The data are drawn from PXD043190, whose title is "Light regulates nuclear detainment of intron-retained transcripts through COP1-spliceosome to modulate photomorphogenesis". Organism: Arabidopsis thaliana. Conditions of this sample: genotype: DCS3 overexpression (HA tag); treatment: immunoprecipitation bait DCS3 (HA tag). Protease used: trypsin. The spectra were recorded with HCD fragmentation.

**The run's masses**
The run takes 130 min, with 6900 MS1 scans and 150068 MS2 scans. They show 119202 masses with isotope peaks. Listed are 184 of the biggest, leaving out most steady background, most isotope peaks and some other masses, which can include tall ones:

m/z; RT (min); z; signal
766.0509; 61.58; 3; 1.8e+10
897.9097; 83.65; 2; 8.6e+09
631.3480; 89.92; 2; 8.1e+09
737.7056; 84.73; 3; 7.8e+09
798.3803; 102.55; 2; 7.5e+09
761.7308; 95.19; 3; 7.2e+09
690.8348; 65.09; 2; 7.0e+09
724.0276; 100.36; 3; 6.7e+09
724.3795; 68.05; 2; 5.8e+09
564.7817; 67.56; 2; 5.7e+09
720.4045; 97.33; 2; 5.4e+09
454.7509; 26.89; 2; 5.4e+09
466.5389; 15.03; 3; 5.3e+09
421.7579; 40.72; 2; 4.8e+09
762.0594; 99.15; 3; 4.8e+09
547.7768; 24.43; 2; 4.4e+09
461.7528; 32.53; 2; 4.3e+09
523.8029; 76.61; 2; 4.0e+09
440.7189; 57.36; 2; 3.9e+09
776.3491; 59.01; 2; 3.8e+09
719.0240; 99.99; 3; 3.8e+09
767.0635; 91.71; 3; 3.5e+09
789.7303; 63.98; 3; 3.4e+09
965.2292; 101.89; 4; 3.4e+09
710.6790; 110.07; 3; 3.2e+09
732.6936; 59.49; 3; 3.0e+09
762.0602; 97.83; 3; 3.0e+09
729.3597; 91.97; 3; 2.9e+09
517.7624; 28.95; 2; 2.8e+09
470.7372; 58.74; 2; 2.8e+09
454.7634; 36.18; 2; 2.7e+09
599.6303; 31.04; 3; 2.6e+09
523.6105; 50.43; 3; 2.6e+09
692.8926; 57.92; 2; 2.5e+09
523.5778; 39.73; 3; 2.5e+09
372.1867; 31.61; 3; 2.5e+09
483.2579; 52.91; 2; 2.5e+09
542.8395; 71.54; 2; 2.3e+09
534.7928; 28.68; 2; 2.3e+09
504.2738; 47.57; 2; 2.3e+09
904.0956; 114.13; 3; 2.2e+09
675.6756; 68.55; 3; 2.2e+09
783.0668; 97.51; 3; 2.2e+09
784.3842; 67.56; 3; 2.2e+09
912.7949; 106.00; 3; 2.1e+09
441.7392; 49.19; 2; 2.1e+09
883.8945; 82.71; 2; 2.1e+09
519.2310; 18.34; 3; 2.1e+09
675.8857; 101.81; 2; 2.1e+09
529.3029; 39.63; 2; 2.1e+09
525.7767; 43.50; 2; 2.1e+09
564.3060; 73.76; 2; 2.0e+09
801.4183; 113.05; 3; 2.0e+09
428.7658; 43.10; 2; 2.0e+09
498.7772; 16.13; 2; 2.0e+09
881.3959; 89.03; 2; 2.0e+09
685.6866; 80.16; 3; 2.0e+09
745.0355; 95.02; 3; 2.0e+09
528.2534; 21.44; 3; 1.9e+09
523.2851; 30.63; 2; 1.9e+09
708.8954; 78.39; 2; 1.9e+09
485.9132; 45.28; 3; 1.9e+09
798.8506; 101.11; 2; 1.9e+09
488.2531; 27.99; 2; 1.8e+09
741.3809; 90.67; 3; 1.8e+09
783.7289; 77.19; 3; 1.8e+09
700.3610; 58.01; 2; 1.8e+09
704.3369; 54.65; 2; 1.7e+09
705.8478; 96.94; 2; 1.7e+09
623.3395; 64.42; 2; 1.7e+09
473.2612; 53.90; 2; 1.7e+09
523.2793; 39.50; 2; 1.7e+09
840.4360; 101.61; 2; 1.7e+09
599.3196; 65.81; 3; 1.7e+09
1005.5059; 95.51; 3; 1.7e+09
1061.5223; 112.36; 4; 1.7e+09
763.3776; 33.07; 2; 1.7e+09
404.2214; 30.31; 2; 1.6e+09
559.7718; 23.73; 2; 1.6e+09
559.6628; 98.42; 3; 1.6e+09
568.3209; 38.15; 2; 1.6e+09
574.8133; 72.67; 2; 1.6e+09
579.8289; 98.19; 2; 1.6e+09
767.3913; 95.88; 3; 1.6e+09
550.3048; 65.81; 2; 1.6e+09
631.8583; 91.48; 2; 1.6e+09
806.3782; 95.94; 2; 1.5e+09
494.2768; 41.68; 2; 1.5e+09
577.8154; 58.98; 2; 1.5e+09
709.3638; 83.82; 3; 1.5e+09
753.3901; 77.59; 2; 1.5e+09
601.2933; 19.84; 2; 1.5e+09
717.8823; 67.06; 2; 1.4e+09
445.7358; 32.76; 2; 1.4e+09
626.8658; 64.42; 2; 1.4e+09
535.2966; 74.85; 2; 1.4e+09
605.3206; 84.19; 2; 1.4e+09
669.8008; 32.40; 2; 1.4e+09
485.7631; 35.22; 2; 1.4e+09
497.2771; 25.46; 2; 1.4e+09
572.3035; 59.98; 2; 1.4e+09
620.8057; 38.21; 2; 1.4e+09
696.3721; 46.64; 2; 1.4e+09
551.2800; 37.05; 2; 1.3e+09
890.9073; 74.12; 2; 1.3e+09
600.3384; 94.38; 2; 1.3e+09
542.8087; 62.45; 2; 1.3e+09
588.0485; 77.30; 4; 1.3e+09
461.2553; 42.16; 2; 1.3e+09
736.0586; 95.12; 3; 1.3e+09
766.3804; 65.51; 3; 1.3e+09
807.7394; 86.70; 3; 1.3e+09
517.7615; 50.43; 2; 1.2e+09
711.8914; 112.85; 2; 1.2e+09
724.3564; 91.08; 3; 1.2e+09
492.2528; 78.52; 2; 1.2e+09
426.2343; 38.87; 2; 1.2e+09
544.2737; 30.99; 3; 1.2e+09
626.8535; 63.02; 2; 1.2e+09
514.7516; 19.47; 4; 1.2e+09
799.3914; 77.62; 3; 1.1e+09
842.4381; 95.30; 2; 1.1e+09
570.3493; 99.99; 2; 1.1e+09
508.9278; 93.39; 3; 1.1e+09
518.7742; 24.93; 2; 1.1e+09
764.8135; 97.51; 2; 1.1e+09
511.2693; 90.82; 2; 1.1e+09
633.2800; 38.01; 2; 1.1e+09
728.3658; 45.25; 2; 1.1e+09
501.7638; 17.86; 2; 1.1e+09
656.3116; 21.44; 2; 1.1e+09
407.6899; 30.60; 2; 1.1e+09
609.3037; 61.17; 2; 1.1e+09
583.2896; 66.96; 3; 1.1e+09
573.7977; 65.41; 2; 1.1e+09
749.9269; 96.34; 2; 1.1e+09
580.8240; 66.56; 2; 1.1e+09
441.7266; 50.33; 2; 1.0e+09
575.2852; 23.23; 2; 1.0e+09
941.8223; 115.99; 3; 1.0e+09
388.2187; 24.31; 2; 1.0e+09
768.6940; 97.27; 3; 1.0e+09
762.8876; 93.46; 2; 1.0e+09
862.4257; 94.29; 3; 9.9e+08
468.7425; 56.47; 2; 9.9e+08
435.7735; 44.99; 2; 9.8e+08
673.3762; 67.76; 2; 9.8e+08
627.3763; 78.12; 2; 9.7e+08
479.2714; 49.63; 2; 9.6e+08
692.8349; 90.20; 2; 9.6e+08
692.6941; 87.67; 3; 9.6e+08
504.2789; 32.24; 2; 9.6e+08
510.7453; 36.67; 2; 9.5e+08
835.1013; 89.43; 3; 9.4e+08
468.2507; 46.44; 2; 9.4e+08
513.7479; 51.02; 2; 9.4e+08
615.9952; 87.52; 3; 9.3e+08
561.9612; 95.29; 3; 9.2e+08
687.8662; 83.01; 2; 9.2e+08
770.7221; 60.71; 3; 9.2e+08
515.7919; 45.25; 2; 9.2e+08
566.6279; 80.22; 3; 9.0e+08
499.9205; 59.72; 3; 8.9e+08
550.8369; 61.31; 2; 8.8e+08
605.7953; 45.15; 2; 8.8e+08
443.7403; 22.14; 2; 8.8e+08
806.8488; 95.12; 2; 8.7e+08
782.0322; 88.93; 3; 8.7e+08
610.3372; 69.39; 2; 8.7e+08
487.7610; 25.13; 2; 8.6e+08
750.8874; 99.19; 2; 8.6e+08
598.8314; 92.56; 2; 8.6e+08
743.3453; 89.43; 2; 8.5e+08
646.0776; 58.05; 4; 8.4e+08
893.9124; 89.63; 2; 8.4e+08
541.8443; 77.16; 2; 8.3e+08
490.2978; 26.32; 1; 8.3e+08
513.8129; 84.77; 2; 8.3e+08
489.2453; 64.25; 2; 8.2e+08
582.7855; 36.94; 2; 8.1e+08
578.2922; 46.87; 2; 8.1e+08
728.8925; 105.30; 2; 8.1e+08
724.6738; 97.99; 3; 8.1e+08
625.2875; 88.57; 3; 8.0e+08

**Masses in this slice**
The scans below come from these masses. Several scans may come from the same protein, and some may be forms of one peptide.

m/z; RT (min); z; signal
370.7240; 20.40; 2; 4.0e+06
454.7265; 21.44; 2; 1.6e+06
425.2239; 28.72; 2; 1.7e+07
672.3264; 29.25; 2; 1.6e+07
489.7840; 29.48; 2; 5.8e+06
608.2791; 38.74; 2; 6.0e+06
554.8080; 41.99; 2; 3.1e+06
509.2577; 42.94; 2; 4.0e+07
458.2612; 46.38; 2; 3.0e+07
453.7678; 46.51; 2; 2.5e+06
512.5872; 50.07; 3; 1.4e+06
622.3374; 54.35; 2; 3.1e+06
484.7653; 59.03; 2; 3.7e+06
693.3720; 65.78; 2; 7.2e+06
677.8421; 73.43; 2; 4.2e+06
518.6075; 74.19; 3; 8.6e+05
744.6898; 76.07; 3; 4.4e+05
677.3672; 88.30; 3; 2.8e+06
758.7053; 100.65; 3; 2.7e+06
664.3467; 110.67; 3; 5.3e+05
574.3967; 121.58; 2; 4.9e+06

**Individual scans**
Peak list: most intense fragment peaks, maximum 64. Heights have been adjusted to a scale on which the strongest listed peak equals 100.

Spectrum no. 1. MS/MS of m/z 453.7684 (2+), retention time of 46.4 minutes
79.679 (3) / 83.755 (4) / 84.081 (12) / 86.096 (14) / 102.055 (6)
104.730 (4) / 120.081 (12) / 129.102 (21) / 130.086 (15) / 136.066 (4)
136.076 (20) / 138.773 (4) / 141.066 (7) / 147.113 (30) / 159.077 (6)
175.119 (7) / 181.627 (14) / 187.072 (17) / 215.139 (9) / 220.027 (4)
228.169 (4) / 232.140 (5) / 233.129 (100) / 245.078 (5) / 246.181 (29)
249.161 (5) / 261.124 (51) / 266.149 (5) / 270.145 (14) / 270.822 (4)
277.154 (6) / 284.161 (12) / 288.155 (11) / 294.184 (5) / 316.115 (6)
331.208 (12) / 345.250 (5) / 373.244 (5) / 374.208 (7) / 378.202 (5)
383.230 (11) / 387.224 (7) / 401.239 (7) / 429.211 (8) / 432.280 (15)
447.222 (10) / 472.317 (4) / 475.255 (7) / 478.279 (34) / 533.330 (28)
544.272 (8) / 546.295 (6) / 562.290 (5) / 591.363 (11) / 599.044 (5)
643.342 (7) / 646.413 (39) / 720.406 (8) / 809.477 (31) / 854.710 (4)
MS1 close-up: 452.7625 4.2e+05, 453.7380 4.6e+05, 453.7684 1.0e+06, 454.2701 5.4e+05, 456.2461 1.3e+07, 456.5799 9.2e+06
Top candidate: no peptide assigned

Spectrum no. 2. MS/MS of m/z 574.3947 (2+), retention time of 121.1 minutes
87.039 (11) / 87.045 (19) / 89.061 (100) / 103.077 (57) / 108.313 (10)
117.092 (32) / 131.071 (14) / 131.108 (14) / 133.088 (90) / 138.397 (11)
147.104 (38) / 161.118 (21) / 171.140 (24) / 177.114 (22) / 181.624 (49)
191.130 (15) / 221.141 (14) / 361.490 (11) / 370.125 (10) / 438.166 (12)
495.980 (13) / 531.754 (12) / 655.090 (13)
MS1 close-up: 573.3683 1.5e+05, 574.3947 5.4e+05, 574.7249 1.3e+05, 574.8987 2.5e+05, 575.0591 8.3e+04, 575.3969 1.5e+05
Top candidate: none found

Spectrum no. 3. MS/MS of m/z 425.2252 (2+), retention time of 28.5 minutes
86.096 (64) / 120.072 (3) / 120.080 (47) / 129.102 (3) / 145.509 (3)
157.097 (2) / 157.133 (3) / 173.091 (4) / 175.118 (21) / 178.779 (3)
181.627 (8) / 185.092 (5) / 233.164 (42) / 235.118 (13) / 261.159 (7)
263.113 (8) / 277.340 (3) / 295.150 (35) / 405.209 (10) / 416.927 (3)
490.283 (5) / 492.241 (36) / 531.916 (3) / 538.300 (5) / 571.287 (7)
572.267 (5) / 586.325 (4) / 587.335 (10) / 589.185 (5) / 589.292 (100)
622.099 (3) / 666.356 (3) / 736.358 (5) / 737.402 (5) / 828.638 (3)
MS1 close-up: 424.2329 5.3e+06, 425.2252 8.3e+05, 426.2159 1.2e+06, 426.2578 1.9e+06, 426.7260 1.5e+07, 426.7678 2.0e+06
Top candidate: IFPSTER [0.98]
From: Ubiquitin C-terminal hydrolase 13 (UBP13, Q84WU2) (or a close relative)
Marked peaks: Imm-L/I (86.10), Imm-F (120.08), PS-CO internal (157.10), y1 (175.12), PS internal (185.09), a2 (233.16), b2 (261.16), y5 2+ (295.15), y3 (405.21), y4 (492.24), y5-H2O (571.29), y5-NH3 (572.27), y5 (589.29), y6 (736.36)

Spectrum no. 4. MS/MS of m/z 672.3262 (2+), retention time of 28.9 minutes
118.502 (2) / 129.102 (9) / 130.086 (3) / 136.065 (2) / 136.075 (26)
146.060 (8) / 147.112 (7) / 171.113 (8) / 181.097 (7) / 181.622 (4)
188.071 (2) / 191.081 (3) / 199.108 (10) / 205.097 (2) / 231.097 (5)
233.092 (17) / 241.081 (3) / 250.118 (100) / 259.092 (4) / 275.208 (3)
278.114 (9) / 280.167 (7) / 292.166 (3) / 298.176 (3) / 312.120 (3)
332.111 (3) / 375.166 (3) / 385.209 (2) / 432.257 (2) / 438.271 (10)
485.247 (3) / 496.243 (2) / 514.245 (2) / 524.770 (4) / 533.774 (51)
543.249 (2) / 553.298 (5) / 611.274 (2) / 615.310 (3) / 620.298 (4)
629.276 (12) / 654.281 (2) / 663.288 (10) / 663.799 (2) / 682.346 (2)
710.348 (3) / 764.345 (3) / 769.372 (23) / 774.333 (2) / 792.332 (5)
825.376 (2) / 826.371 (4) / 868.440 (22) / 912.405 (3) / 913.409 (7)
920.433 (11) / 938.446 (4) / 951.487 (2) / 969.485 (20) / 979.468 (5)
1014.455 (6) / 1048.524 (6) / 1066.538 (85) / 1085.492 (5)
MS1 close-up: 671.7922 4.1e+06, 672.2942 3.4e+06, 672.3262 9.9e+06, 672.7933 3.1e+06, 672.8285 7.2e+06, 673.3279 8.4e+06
Top candidate: NYPTVSEDYKK [0.99]
From: L-ascorbate peroxidase 1, cytosolic (APX1, Q05431)
Marked peaks: y1-H2O (129.10), y1-NH3 (130.09), Imm-Y (136.08), y1 (147.11), PT-CO internal (171.11), PT-H2O internal (181.10), PT internal (199.11), a2 (250.12), y2 (275.21), b2 (278.11), PTV-H2O internal (280.17), YK internal (292.17), PTV internal (298.18), SED internal (332.11), b3 (375.17), PTVS internal (385.21), y3 (438.27), y8 2+ (485.25), y9-H2O 2+ (524.77), y9 2+ (533.77), y4 (553.30), y10 2+ (615.31), PTVSED internal (629.28), y5 (682.35), y6 (769.37), b7-NH3 (774.33), y7 (868.44), y8 (969.49), y9-H2O (1048.52), y9 (1066.54)

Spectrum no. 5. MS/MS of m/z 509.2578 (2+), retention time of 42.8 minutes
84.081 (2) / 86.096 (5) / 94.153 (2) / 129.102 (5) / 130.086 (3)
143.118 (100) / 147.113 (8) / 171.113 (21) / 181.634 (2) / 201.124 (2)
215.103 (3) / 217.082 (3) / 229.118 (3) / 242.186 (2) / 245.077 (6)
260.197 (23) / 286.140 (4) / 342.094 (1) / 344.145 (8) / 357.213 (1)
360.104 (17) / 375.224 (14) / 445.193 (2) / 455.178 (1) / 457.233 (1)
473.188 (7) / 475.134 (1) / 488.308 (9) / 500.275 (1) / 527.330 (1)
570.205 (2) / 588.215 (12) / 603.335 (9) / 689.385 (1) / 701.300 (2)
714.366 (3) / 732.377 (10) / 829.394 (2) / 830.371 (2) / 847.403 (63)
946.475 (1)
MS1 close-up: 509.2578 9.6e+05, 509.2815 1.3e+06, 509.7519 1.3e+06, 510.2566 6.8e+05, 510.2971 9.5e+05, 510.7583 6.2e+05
Top candidate: AVDEDIDLK [0.99]
From: Rhodanese-like domain-containing protein 11, chloroplastic (STR11, Q0WWT7)
Marked peaks: Imm-K-NH3 (84.08), Imm-L/I (86.10), y1-H2O (129.10), y1-NH3 (130.09), a2 (143.12), y1 (147.11), b2 (171.11), DI-CO internal (201.12), VD internal (215.10), DE-CO internal (217.08), DI internal (229.12), y2-H2O (242.19), DE internal (245.08), y2 (260.20), b3 (286.14), DED-H2O internal (342.09), VDE internal (344.15), y3-H2O (357.21), DED internal (360.10), y3 (375.22), DIDL internal (457.23), DEDI internal (473.19), y4 (488.31), y5 (603.34), y6-H2O (714.37), y6 (732.38), y7-H2O (829.39), y7-NH3 (830.37), y7 (847.40), y8 (946.48)

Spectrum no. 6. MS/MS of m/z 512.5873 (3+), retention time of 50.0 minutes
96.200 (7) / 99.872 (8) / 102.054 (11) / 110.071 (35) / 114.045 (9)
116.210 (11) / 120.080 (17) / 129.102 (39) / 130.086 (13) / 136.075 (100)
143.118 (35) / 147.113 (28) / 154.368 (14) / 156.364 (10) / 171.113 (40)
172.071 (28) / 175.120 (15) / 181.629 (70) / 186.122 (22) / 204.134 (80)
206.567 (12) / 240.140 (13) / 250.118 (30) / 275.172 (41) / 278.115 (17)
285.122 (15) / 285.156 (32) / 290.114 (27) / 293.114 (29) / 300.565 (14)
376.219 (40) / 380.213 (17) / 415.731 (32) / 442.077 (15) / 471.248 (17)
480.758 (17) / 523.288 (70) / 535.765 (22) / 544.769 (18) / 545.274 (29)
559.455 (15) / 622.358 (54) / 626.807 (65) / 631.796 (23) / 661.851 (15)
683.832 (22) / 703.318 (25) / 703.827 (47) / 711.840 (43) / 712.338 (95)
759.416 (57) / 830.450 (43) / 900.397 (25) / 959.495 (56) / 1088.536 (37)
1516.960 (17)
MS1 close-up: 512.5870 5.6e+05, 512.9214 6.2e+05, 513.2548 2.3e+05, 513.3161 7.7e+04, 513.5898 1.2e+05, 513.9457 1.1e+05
Top candidate: LGNYEEAHVFTAGK [0.99]
From: Beta-galactosidase 5 (BGAL5, Q9MAJ7)
Marked peaks: Imm-E (102.05), Imm-H (110.07), Imm-F (120.08), y1-H2O (129.10), y1-NH3 (130.09), Imm-Y (136.08), a2 (143.12), y1 (147.11), b2 (171.11), GN internal (172.07), y2-H2O (186.12), y2 (204.13), NY-CO internal (250.12), y3 (275.17), NY internal (278.12), b3 (285.16), YE internal (293.11), y4 (376.22), y7 2+ (380.21), y8 2+ (415.73), y9-H2O 2+ (471.25), y5 (523.29), y10-H2O 2+ (535.77), y10 2+ (544.77), y6 (622.36), y13-NH3 2+ (703.32), y13 2+ (711.84), y7 (759.42), y8 (830.45), y9 (959.50), y10 (1088.54)

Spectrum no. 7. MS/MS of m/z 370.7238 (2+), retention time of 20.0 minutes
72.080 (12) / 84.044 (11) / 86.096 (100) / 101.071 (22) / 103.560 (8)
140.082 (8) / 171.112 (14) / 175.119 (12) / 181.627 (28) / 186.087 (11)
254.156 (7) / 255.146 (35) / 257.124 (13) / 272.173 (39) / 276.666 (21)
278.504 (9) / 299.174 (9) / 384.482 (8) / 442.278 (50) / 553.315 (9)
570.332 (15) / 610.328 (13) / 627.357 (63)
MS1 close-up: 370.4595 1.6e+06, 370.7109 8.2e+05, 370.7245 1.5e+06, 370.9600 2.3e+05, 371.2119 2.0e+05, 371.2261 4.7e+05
Top candidate: LGQAVPR [0.99]
From: Exocyst complex component SEC8 (SEC8, Q93YU5)
Marked peaks: Imm-V (72.08), Imm-Q-NH3 (84.04), Imm-L/I (86.10), Imm-Q (101.07), b2 (171.11), y1 (175.12), GQ internal (186.09), y2-NH3 (255.15), GQA internal (257.12), y2 (272.17), b3 (299.17), y4 (442.28), y5-NH3 (553.32), y5 (570.33), y6-NH3 (610.33), y6 (627.36)

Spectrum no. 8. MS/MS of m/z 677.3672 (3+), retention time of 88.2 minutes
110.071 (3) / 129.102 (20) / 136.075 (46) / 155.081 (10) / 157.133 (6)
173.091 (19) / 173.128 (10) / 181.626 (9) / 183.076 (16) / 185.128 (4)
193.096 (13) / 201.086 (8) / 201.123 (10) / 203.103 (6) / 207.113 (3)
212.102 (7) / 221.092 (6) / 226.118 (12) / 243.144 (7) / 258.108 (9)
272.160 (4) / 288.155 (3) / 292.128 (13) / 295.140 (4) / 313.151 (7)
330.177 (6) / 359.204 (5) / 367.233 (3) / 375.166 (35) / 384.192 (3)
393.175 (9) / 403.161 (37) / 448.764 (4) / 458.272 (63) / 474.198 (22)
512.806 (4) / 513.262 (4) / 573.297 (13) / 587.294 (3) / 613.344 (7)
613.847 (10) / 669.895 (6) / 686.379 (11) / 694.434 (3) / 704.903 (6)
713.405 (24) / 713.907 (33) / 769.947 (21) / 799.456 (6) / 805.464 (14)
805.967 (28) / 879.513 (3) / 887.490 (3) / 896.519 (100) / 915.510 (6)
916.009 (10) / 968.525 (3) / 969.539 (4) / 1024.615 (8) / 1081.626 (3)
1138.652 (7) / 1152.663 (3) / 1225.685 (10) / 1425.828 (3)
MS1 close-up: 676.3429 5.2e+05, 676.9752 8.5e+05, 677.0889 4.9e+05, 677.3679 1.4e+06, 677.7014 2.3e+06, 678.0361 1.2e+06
Top candidate: EAGYAISLSNKPLLDVRPS [0.99]
From: Rhodanese-like domain-containing protein 11, chloroplastic (STR11, Q0WWT7)
Marked peaks: Imm-Y (136.08), AI-CO internal (157.13), a2 (173.09), IS-CO internal (173.13), b2-H2O (183.08), AI internal (185.13), GY-CO internal (193.10), b2 (201.09), IS internal (201.12), y2 (203.10), GY internal (221.09), NK internal (243.14), b3 (258.11), AIS internal (272.16), SLS internal (288.16), AGY internal (292.13), SNK internal (330.18), y3 (359.20), b4-H2O (403.16), y8 2+ (448.76), y4 (458.27), b5-H2O (474.20), y9 2+ (512.81), y5 (573.30), y11 2+ (613.34), y11 2+ isotope (613.85), y12 2+ (669.90), y6 (686.38), y13-NH3 2+ (704.90), y13 2+ (713.41), y13 2+ isotope (713.91), y14 2+ (769.95), y7 (799.46), y15 2+ (805.46), y8 (896.52), y17 2+ (915.51), y17 2+ isotope (916.01), y9 (1024.62), y10 (1138.65), y11 (1225.69)

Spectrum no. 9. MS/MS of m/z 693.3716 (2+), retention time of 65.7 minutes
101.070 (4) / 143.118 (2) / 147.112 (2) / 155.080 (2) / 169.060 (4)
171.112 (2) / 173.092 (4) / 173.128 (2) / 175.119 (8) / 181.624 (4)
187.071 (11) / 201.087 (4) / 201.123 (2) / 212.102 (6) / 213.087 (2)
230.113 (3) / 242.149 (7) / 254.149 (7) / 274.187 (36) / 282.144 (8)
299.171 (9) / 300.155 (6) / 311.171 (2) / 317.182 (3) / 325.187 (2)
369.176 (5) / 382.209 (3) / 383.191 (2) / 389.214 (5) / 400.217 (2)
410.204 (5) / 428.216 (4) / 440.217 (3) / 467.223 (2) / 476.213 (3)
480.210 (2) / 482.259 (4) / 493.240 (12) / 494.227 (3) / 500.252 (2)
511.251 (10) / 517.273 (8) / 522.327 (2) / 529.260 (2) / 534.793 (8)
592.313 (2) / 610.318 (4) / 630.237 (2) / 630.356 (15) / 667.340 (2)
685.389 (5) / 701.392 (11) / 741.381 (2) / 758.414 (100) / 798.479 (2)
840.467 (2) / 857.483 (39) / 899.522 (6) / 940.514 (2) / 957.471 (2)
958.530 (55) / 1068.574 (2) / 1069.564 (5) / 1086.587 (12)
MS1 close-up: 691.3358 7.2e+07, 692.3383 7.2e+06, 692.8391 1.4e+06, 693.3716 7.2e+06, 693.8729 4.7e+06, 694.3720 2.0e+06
Top candidate: EGLQTVGALQDVR [0.99]
From: Exocyst complex component SEC8 (SEC8, Q93YU5)
Marked peaks: Imm-Q (101.07), GL-CO internal (143.12), b2-H2O (169.06), GL internal (171.11), TV-CO internal (173.13), y1 (175.12), b2 (187.07), TV internal (201.12), QT-H2O internal (212.10), QT internal (230.11), LQ internal (242.15), y2 (274.19), b3-H2O (282.14), GLQ internal (299.17), b3 (300.16), y3 (389.21), a4 (400.22), b4-H2O (410.20), b4 (428.22), b5-H2O (511.25), y4 (517.27), b5 (529.26), y10-H2O 2+ (534.79), b6-H2O (610.32), y5 (630.36), b7-H2O (667.34), y6 (701.39), y7-NH3 (741.38), y7 (758.41), y8 (857.48), y9-H2O (940.51), y9 (958.53), y10-H2O (1068.57), y10-NH3 (1069.56), y10 (1086.59)

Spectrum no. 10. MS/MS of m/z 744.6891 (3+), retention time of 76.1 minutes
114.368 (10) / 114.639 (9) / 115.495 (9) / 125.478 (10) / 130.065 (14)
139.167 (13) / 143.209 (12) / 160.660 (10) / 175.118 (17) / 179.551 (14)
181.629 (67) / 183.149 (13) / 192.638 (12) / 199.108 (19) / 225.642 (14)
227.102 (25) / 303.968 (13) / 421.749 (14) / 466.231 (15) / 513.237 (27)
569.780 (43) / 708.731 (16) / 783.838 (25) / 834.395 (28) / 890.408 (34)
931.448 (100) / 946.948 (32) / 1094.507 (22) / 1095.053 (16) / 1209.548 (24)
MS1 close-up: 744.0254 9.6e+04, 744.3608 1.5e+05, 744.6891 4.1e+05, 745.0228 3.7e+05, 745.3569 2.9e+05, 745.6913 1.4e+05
Top candidate: LPELNVYGHDYPTEDGSAVR [0.90]
From: Bifunctional UDP-glucose 4-epimerase and UDP-xylose 4-epimerase 1 (UGE1, Q42605)
Marked peaks: y1 (175.12), a2 (183.15), PT internal (199.11), PE internal (227.10), y9 2+ (466.23), b10 2+ (569.78), y14 2+ (783.84), y8 (834.40), y16 2+ (890.41), y9 (931.45), y17 2+ (946.95), y10 (1094.51), y11 (1209.55)

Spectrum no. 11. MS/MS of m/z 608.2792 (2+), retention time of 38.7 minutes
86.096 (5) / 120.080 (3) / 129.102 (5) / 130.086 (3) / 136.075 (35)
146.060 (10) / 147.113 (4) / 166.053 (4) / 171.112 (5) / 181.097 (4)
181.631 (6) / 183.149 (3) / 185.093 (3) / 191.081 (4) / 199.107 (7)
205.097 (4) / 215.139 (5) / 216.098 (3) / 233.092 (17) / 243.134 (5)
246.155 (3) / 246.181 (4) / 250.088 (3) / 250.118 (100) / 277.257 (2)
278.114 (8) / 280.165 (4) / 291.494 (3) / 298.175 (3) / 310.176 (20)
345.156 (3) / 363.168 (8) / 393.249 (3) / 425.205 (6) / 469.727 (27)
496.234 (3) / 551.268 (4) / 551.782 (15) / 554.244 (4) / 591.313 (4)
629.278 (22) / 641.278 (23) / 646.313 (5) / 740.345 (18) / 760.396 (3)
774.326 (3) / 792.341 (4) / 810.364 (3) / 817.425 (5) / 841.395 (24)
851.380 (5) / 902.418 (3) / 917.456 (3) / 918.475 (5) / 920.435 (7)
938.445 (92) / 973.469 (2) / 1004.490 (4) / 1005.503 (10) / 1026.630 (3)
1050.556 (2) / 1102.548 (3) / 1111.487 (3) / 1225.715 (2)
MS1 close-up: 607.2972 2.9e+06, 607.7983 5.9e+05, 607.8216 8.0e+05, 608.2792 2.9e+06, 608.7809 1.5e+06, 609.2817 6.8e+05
Against scan 4, the neutral mass is about 128.09 Da lighter. The peaks in common include that scan's b2 and y1. Shifted by that mass: scan 4's y3 to 310.18 (y2 here), y4 to 425.21 (y3 here), y5 to 554.24 (y4 here), y6 to 641.28 (y5 here), y7 to 740.35 (y6 here).
Top candidate: NYPTVSEDYK [0.99]
From: L-ascorbate peroxidase 1, cytosolic (APX1, Q05431)
Marked peaks: y1-H2O (129.10), y1-NH3 (130.09), Imm-Y (136.08), y1 (147.11), PT-CO internal (171.11), PT-H2O internal (181.10), PT internal (199.11), a2 (250.12), b2 (278.11), PTV-H2O internal (280.17), PTV internal (298.18), y2 (310.18), y3 (425.21), y8 2+ (469.73), y4 (554.24), PTVSED internal (629.28), y5 (641.28), y6 (740.35), b7-NH3 (774.33), y7 (841.40), y8-H2O (920.44), y8 (938.45)

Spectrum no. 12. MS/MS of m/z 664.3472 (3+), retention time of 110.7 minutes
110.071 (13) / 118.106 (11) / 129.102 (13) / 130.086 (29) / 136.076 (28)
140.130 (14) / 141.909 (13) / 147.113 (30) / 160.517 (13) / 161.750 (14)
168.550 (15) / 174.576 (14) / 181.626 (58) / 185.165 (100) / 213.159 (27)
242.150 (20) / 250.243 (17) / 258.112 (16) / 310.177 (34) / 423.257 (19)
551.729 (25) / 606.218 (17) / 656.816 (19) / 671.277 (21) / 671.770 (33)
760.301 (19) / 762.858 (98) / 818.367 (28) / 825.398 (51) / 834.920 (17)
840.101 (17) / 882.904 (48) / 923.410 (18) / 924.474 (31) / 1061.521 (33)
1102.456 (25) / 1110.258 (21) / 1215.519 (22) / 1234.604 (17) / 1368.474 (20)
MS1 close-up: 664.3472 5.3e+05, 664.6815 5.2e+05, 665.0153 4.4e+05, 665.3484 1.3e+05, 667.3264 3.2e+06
Top candidate: no peptide assigned

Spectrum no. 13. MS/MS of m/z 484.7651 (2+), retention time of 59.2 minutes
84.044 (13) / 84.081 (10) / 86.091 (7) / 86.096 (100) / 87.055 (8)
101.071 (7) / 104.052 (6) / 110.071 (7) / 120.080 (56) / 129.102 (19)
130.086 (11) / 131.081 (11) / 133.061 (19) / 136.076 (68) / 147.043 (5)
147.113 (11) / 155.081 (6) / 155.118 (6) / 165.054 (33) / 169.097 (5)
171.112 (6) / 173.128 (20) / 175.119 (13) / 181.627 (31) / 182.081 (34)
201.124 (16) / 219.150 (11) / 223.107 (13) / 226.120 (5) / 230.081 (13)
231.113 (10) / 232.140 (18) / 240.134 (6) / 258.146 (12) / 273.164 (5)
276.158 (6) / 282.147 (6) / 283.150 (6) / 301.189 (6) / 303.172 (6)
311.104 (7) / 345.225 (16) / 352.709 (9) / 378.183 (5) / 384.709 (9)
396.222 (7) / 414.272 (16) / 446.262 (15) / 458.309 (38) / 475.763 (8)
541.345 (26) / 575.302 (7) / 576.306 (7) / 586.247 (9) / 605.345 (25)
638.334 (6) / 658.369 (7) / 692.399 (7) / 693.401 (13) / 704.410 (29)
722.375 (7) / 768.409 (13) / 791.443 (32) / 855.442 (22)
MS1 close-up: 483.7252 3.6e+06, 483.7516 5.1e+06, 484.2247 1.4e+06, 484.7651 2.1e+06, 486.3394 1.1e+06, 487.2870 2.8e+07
Top candidate: LSYM(+15.99)LIGR [0.98]
From: Exocyst complex component SEC8 (SEC8, Q93YU5)
Marked peaks: Imm-L/I (86.10), Imm-M (104.05), Imm-Y (136.08), a2 (173.13), y1 (175.12), b2 (201.12), y2 (232.14), y5 2+ (303.17), y3 (345.23), y6-CH4SO 2+ (352.71), y6 2+ (384.71), y4 (458.31), p-H2O 2+ (475.76), y5-CH4SO (541.35), y5 (605.35), y6-CH4SO (704.41), y6 (768.41), y7-CH4SO (791.44), y7 (855.44)

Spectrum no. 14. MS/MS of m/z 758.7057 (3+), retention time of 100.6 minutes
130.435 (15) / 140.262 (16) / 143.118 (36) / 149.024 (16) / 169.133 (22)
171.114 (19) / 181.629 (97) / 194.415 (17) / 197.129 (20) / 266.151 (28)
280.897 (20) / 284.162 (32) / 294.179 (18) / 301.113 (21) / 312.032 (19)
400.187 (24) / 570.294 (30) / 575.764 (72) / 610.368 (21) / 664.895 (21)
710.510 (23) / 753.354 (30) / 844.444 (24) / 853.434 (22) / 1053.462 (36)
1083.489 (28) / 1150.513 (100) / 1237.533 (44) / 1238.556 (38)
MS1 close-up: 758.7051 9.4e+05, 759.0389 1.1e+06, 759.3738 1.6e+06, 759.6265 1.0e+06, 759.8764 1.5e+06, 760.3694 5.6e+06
Top candidate: GLNDAVPVSIASPGQDGSWEFK [0.90]
From: GST C-terminal domain-containing protein (Q8LG40)
Marked peaks: a2 (143.12), VP-CO internal (169.13), b2 (171.11), VP internal (197.13), PVS-H2O internal (266.15), PVS internal (284.16), y2 (294.18), NDA internal (301.11), b4 (400.19), b6 (570.29), y10 2+ (575.76), y6 (753.35), b9 (853.43), y9 (1053.46), y10 (1150.51), y11 (1237.53)

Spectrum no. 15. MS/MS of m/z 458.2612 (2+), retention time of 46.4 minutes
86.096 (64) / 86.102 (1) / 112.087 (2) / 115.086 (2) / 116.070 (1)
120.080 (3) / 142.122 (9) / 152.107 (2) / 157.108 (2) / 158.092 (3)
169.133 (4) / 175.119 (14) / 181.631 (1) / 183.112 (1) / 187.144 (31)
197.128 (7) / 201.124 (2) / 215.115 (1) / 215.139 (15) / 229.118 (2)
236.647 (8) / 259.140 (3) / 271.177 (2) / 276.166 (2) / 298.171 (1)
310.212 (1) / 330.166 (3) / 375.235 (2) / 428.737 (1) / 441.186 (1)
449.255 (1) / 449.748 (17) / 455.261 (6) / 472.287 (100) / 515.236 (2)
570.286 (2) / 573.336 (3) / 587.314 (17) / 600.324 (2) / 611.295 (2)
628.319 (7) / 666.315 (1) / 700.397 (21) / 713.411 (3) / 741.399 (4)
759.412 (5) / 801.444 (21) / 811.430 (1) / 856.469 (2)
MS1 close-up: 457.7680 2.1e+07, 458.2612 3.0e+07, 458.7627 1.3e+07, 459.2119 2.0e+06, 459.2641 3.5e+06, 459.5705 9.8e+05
Top candidate: RWDGLLR [0.98]
From: Rhodanese-like domain-containing protein 11, chloroplastic (STR11, Q0WWT7)
Marked peaks: Imm-L/I (86.10), Imm-R-NH3 (112.09), y1-H2O (157.11), y1-NH3 (158.09), y1 (175.12), y2-NH3 (271.18), b3-NH3 (441.19), p-H2O 2+ (449.26), p-NH3 2+ (449.75), b4 (515.24), y5 (573.34), a5 (600.32), b5-NH3 (611.30), b5 (628.32), a6 (713.41), b6 (741.40), y6 (759.41)

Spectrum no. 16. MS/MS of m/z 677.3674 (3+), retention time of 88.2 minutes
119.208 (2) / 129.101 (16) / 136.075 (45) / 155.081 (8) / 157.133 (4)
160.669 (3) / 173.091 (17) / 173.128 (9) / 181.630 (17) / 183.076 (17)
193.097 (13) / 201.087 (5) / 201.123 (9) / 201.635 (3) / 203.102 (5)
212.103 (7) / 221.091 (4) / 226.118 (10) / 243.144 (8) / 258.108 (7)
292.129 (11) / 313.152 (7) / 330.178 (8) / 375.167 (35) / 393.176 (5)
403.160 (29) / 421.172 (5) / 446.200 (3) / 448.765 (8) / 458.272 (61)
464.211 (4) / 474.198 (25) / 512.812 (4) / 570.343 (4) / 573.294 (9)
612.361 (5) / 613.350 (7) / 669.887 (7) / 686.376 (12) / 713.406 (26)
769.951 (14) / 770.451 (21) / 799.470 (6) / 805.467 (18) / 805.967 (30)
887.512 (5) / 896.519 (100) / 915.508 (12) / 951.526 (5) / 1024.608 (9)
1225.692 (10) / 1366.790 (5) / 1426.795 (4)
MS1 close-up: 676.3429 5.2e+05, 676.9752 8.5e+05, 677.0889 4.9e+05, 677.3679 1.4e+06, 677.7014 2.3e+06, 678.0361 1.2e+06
The same precursor as scan 8 and at about the same time. Recurring here: that scan's y9 2+, y11, y11 2+, y12 2+, y13 2+, y14 2+, y15 2+ and y17 2+.
Top candidate: EAGYAISLSNKPLLDVRPS [0.99]
From: Rhodanese-like domain-containing protein 11, chloroplastic (STR11, Q0WWT7)
Marked peaks: Imm-Y (136.08), a2 (173.09), IS-CO internal (173.13), b2-H2O (183.08), GY-CO internal (193.10), b2 (201.09), IS internal (201.12), y2 (203.10), GY internal (221.09), NK internal (243.14), b3 (258.11), AGY internal (292.13), SNK internal (330.18), a4 (393.18), b4-H2O (403.16), b4 (421.17), y8 2+ (448.77), y4 (458.27), b5-H2O (474.20), y9 2+ (512.81), y5 (573.29), y11 2+ (613.35), y12 2+ (669.89), y6 (686.38), y13 2+ (713.41), y14 2+ (769.95), y14 2+ isotope (770.45), y7 (799.47), y15 2+ (805.47), y15 2+ isotope (805.97), y8 (896.52), y17 2+ (915.51), y9 (1024.61), y11 (1225.69)

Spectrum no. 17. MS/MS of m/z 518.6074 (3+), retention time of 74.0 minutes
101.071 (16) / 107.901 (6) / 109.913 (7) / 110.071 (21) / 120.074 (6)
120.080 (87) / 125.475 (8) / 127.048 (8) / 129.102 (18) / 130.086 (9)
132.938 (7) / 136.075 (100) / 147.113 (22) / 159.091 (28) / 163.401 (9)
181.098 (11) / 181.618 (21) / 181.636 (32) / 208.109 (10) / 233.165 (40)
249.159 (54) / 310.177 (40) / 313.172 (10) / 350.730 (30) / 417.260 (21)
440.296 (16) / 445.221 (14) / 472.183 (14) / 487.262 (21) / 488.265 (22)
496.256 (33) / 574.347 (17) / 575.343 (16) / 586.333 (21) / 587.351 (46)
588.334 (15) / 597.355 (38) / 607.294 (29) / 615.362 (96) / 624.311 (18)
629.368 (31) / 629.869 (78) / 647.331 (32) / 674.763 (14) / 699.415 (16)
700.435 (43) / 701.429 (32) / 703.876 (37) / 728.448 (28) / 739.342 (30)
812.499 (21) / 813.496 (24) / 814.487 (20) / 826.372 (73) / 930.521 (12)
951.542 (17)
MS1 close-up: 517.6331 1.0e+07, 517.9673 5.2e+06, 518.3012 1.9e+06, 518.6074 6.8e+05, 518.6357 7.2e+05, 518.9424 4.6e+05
Top candidate: FIRPTLSDQWYK [0.99]
From: Ubiquitin C-terminal hydrolase 13 (UBP13, Q84WU2) (or a close relative)
Marked peaks: Imm-Q (101.07), Imm-F (120.08), y1-H2O (129.10), y1-NH3 (130.09), Imm-Y (136.08), y1 (147.11), Imm-W (159.09), a2 (233.17), y2 (310.18), b3 (417.26), y3 (496.26), b5-H2O (597.36), y4-NH3 (607.29), b5 (615.36), y4 (624.31), y10 2+ (647.33), y11 2+ (703.88), b6 (728.45), y5 (739.34), y6 (826.37), b8 (930.52)

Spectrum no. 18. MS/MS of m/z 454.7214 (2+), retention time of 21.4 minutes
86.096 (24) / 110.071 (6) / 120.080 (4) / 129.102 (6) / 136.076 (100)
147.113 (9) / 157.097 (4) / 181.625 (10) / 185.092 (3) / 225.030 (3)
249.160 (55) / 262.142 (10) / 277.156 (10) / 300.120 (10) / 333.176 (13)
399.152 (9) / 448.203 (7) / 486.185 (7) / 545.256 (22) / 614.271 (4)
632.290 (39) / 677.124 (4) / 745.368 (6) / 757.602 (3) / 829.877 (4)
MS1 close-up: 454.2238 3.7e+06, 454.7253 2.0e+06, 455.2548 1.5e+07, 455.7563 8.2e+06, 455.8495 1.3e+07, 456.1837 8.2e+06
Top candidate: YLSPDADK [0.99]
From: Ubiquitin C-terminal hydrolase 13 (UBP13, Q84WU2)
Marked peaks: Imm-L/I (86.10), y1-H2O (129.10), Imm-Y (136.08), y1 (147.11), SP-CO internal (157.10), SP internal (185.09), a2 (249.16), y2 (262.14), b2 (277.16), SPD internal (300.12), y3 (333.18), PDAD internal (399.15), y4 (448.20), y5 (545.26), y6-H2O (614.27), y6 (632.29), y7 (745.37)

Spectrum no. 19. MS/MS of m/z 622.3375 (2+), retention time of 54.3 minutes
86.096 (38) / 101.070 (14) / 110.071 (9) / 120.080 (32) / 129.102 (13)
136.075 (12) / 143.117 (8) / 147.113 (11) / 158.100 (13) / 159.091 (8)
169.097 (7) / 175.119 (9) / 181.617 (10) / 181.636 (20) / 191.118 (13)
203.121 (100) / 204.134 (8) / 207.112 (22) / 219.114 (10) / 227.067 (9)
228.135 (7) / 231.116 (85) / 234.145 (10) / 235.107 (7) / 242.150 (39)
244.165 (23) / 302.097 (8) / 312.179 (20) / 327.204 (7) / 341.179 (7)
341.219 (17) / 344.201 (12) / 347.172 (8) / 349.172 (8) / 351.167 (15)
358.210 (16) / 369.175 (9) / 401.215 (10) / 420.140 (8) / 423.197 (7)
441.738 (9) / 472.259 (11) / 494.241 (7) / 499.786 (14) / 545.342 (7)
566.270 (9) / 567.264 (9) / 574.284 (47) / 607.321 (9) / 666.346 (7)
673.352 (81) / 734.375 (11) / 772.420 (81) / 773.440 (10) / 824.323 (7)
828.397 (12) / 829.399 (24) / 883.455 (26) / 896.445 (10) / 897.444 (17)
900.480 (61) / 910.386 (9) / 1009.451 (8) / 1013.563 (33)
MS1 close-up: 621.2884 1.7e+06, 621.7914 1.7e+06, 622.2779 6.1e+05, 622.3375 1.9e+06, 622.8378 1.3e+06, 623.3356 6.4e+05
Top candidate: MVIQVVSENPK [0.99]
From: Glutamyl-tRNA(Gln) amidotransferase subunit B, chloroplastic/mitochondrial (GATB, Q9FV81)
Marked peaks: Imm-L/I (86.10), Imm-Q (101.07), y1-H2O (129.10), y1 (147.11), a2 (203.12), QV internal (228.14), b2 (231.12), IQ internal (242.15), y2 (244.17), QVV internal (327.20), y3-NH3 (341.18), VIQ internal (341.22), b3 (344.20), y3 (358.21), y8-H2O 2+ (441.74), b4 (472.26), y5 (574.28), y6 (673.35), y7 (772.42), y8-NH3 (883.46), y8 (900.48), y9 (1013.56)

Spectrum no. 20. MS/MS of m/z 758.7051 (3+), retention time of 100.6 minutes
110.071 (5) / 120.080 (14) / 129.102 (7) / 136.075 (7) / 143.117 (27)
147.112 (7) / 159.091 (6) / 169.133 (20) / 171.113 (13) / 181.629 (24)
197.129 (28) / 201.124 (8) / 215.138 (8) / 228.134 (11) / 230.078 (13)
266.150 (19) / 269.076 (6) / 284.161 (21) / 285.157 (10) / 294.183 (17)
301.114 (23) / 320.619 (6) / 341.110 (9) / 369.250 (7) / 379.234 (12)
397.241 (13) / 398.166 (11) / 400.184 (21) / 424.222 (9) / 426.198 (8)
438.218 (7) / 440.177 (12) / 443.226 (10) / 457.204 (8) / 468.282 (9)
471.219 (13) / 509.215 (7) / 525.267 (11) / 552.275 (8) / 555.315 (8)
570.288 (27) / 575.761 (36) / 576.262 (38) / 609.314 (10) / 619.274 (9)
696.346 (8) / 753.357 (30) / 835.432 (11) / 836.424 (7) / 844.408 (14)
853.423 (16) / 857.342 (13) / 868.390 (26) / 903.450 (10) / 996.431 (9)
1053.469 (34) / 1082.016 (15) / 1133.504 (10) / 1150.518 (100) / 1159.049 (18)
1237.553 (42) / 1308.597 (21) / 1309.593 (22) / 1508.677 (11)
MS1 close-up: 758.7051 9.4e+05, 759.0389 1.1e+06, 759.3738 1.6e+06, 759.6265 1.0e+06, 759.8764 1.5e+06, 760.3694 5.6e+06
The same precursor as scan 14 and at about the same time. Shared peaks include scan 14's b4, b6, y2, y6, y9, y10, y10 2+ and y11.
Top candidate: GLNDAVPVSIASPGQDGSWEFK [0.99]
From: GST C-terminal domain-containing protein (Q8LG40)
Marked peaks: Imm-F (120.08), y1-H2O (129.10), a2 (143.12), y1 (147.11), Imm-W (159.09), VP-CO internal (169.13), b2 (171.11), VP internal (197.13), SI internal (201.12), LN internal (228.13), ND internal (230.08), PVS-H2O internal (266.15), PVS internal (284.16), b3 (285.16), y2 (294.18), NDA internal (301.11), PGQD internal (398.17), b4 (400.18), a5 (443.23), PVSIA internal (468.28), b5 (471.22), b6-H2O (552.28), PVSIAS internal (555.32), b6 (570.29), y10 2+ (575.76), y10 2+ isotope (576.26), y4 (609.31), y11 2+ (619.27), y5 (696.35), y6 (753.36), b9-H2O (835.43), b9-NH3 (836.42), y16-NH3 2+ (844.41), y7 (868.39), y8 (996.43), y9 (1053.47), y10-NH3 (1133.50), y10 (1150.52), y11 (1237.55), y12 (1308.60), y12 isotope (1309.59), y14 (1508.68)

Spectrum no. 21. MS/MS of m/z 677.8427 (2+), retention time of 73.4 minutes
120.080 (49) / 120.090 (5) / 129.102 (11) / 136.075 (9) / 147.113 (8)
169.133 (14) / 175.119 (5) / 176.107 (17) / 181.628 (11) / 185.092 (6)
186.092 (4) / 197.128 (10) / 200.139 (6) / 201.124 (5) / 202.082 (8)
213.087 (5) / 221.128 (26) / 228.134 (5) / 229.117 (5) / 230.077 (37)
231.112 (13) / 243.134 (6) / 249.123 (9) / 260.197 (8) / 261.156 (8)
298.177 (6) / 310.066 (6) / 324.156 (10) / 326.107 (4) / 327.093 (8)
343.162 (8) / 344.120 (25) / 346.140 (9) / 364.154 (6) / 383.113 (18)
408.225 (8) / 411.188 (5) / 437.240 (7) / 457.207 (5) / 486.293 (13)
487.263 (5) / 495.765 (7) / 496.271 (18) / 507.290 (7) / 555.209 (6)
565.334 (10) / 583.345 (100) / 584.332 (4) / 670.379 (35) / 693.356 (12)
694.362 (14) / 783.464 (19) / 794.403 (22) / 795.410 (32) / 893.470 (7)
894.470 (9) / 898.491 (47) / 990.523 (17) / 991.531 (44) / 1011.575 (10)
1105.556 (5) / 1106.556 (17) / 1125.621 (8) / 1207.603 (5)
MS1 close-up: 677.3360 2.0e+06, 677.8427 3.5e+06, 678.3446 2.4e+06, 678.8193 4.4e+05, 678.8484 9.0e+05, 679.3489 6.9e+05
Top candidate: NDNLDLSPPELK [0.99]
From: GST C-terminal domain-containing protein (Q8LG40)
Marked peaks: y1-H2O (129.10), y1 (147.11), a2 (202.08), b2 (230.08), y2 (260.20), LSP internal (298.18), PPE internal (324.16), b3-H2O (326.11), b3-NH3 (327.09), DNL internal (343.16), b3 (344.12), SPPE internal (411.19), PPEL internal (437.24), b4 (457.21), y4 (486.29), b5-NH3 (555.21), y5-H2O (565.33), y5 (583.35), y6 (670.38), y7 (783.46), y8 (898.49), y9 (1011.58), y10 (1125.62)
Likely co-fragmented peptide: FTDPVTGEVFNK/2 at m/z 677.34, with b2 (249.12), y2 (261.16), b3 (364.15), y3 (408.23), y4 (507.29), y6 (693.36), y7 (794.40), y8 (893.47), y9 (990.52), y10 (1105.56)

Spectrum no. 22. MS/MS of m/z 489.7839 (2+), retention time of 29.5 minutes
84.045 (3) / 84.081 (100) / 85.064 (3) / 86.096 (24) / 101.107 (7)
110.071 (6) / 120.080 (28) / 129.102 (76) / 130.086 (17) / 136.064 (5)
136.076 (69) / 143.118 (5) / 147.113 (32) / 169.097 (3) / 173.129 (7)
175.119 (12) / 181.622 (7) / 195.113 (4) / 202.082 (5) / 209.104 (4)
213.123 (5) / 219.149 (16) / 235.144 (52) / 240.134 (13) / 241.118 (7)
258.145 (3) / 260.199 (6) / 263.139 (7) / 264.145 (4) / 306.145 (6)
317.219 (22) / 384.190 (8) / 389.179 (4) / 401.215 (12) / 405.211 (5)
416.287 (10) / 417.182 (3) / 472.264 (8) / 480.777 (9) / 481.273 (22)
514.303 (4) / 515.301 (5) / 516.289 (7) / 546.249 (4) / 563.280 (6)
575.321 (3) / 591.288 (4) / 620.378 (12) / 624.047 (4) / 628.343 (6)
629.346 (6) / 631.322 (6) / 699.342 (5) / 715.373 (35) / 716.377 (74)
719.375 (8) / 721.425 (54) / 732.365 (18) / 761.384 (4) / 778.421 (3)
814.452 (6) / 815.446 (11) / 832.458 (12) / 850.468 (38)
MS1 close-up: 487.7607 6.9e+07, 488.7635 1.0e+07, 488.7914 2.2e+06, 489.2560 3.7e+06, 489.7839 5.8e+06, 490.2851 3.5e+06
Top candidate: KETGFVGLK [0.99]
From: Ubiquitin C-terminal hydrolase 13 (UBP13, Q84WU2) (or a close relative)
Marked peaks: Imm-E-H2O (84.05), Imm-K-NH3 (84.08), Imm-L/I (86.10), a1 (101.11), Imm-F (120.08), y1-H2O (129.10), y1-NH3 (130.09), y1 (147.11), b2-H2O (240.13), b2-NH3 (241.12), b2 (258.15), y2 (260.20), TGF internal (306.15), y3 (317.22), TGFV internal (405.21), y4 (416.29), p-H2O 2+ (480.78), p-NH3 2+ (481.27), b5 (563.28), y6 (620.38), b7 (719.38), y7 (721.43), b8-H2O (814.45), b8 (832.46), y8 (850.47)

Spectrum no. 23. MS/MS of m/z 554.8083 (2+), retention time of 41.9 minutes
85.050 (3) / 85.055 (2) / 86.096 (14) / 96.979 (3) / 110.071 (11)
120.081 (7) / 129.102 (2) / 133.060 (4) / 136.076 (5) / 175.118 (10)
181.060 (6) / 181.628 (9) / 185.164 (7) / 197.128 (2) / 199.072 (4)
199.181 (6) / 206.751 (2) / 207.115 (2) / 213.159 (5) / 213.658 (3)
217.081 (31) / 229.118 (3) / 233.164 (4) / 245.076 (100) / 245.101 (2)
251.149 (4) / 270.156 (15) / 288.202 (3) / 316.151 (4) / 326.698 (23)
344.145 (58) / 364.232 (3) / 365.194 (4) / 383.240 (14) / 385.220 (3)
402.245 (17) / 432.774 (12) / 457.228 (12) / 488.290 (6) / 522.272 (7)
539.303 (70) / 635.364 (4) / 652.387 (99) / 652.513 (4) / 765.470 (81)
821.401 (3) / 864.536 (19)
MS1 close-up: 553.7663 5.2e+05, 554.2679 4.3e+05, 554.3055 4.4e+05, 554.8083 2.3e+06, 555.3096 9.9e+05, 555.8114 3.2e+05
Top candidate: DEVIIHNIR [0.99]
From: Ubiquitin C-terminal hydrolase 13 (UBP13, Q84WU2)
Marked peaks: Imm-L/I (86.10), Imm-H (110.07), y1 (175.12), VI-CO internal (185.16), VI internal (213.16), a2 (217.08), EV internal (229.12), b2 (245.08), IH internal (251.15), y4 2+ (270.16), y2 (288.20), a3 (316.15), y5 2+ (326.70), b3 (344.15), IIH internal (364.23), IHN internal (365.19), y6 2+ (383.24), y3-NH3 (385.22), y3 (402.25), y7 2+ (432.77), b4 (457.23), y8-H2O 2+ (488.29), y4-NH3 (522.27), y4 (539.30), y5-NH3 (635.36), y5 (652.39), y6 (765.47), y7 (864.54)

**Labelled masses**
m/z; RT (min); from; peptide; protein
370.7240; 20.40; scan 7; LGQAVPR; SEC8
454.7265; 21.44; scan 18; YLSPDADK; UBP13
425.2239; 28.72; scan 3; IFPSTER; UBP13 (or a close relative)
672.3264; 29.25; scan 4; NYPTVSEDYKK; APX1
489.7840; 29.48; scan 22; KETGFVGLK; UBP13 (or a close relative)
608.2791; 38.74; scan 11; NYPTVSEDYK; APX1
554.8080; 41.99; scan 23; DEVIIHNIR; UBP13
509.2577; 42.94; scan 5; AVDEDIDLK; STR11
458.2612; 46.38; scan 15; RWDGLLR; STR11
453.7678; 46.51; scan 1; unassigned; -
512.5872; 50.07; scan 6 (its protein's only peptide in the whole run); LGNYEEAHVFTAGK; BGAL5 (rests on one peptide)
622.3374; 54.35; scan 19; MVIQVVSENPK; GATB
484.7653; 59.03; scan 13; LSYM(+15.99)LIGR; SEC8
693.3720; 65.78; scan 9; EGLQTVGALQDVR; SEC8
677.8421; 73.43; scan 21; NDNLDLSPPELK; GST C-terminal domain-containing protein (Q8LG40)
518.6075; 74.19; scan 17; FIRPTLSDQWYK; UBP13 (or a close relative)
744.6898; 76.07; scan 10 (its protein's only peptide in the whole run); LPELNVYGHDYPTEDGSAVR; UGE1 (rests on one peptide)
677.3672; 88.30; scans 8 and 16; EAGYAISLSNKPLLDVRPS; STR11
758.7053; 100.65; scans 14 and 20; GLNDAVPVSIASPGQDGSWEFK; GST C-terminal domain-containing protein (Q8LG40)
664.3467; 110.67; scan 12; unassigned; -
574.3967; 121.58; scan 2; unassigned; -

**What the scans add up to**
- Scans 3, 17, 18, 22 and 23: 5 peptides of Ubiquitin C-terminal hydrolase 13 (UBP13, Q84WU2). These scans cover residues 193-201, 425-432, 458-469, 912-920 and 960-966 of its 1115 residues. 3 of the peptides could also come from a close relative.
- Scans 4 and 11: 2 peptides of L-ascorbate peroxidase 1, cytosolic (APX1, Q05431). These scans cover residues 4-14 of its 250 residues.
- Scans 5, 8, 15 and 16: 3 peptides of Rhodanese-like domain-containing protein 11, chloroplastic (STR11, Q0WWT7). These scans cover residues 59-67, 78-84 and 95-113 of its 292 residues.
- Scans 7, 9 and 13: 3 peptides of Exocyst complex component SEC8 (SEC8, Q93YU5). These scans cover residues 174-186, 750-757 and 835-841 of its 1053 residues.
- Scans 14, 20 and 21: 2 peptides of GST C-terminal domain-containing protein (Q8LG40). These scans cover residues 128-149 and 224-235 of its 399 residues.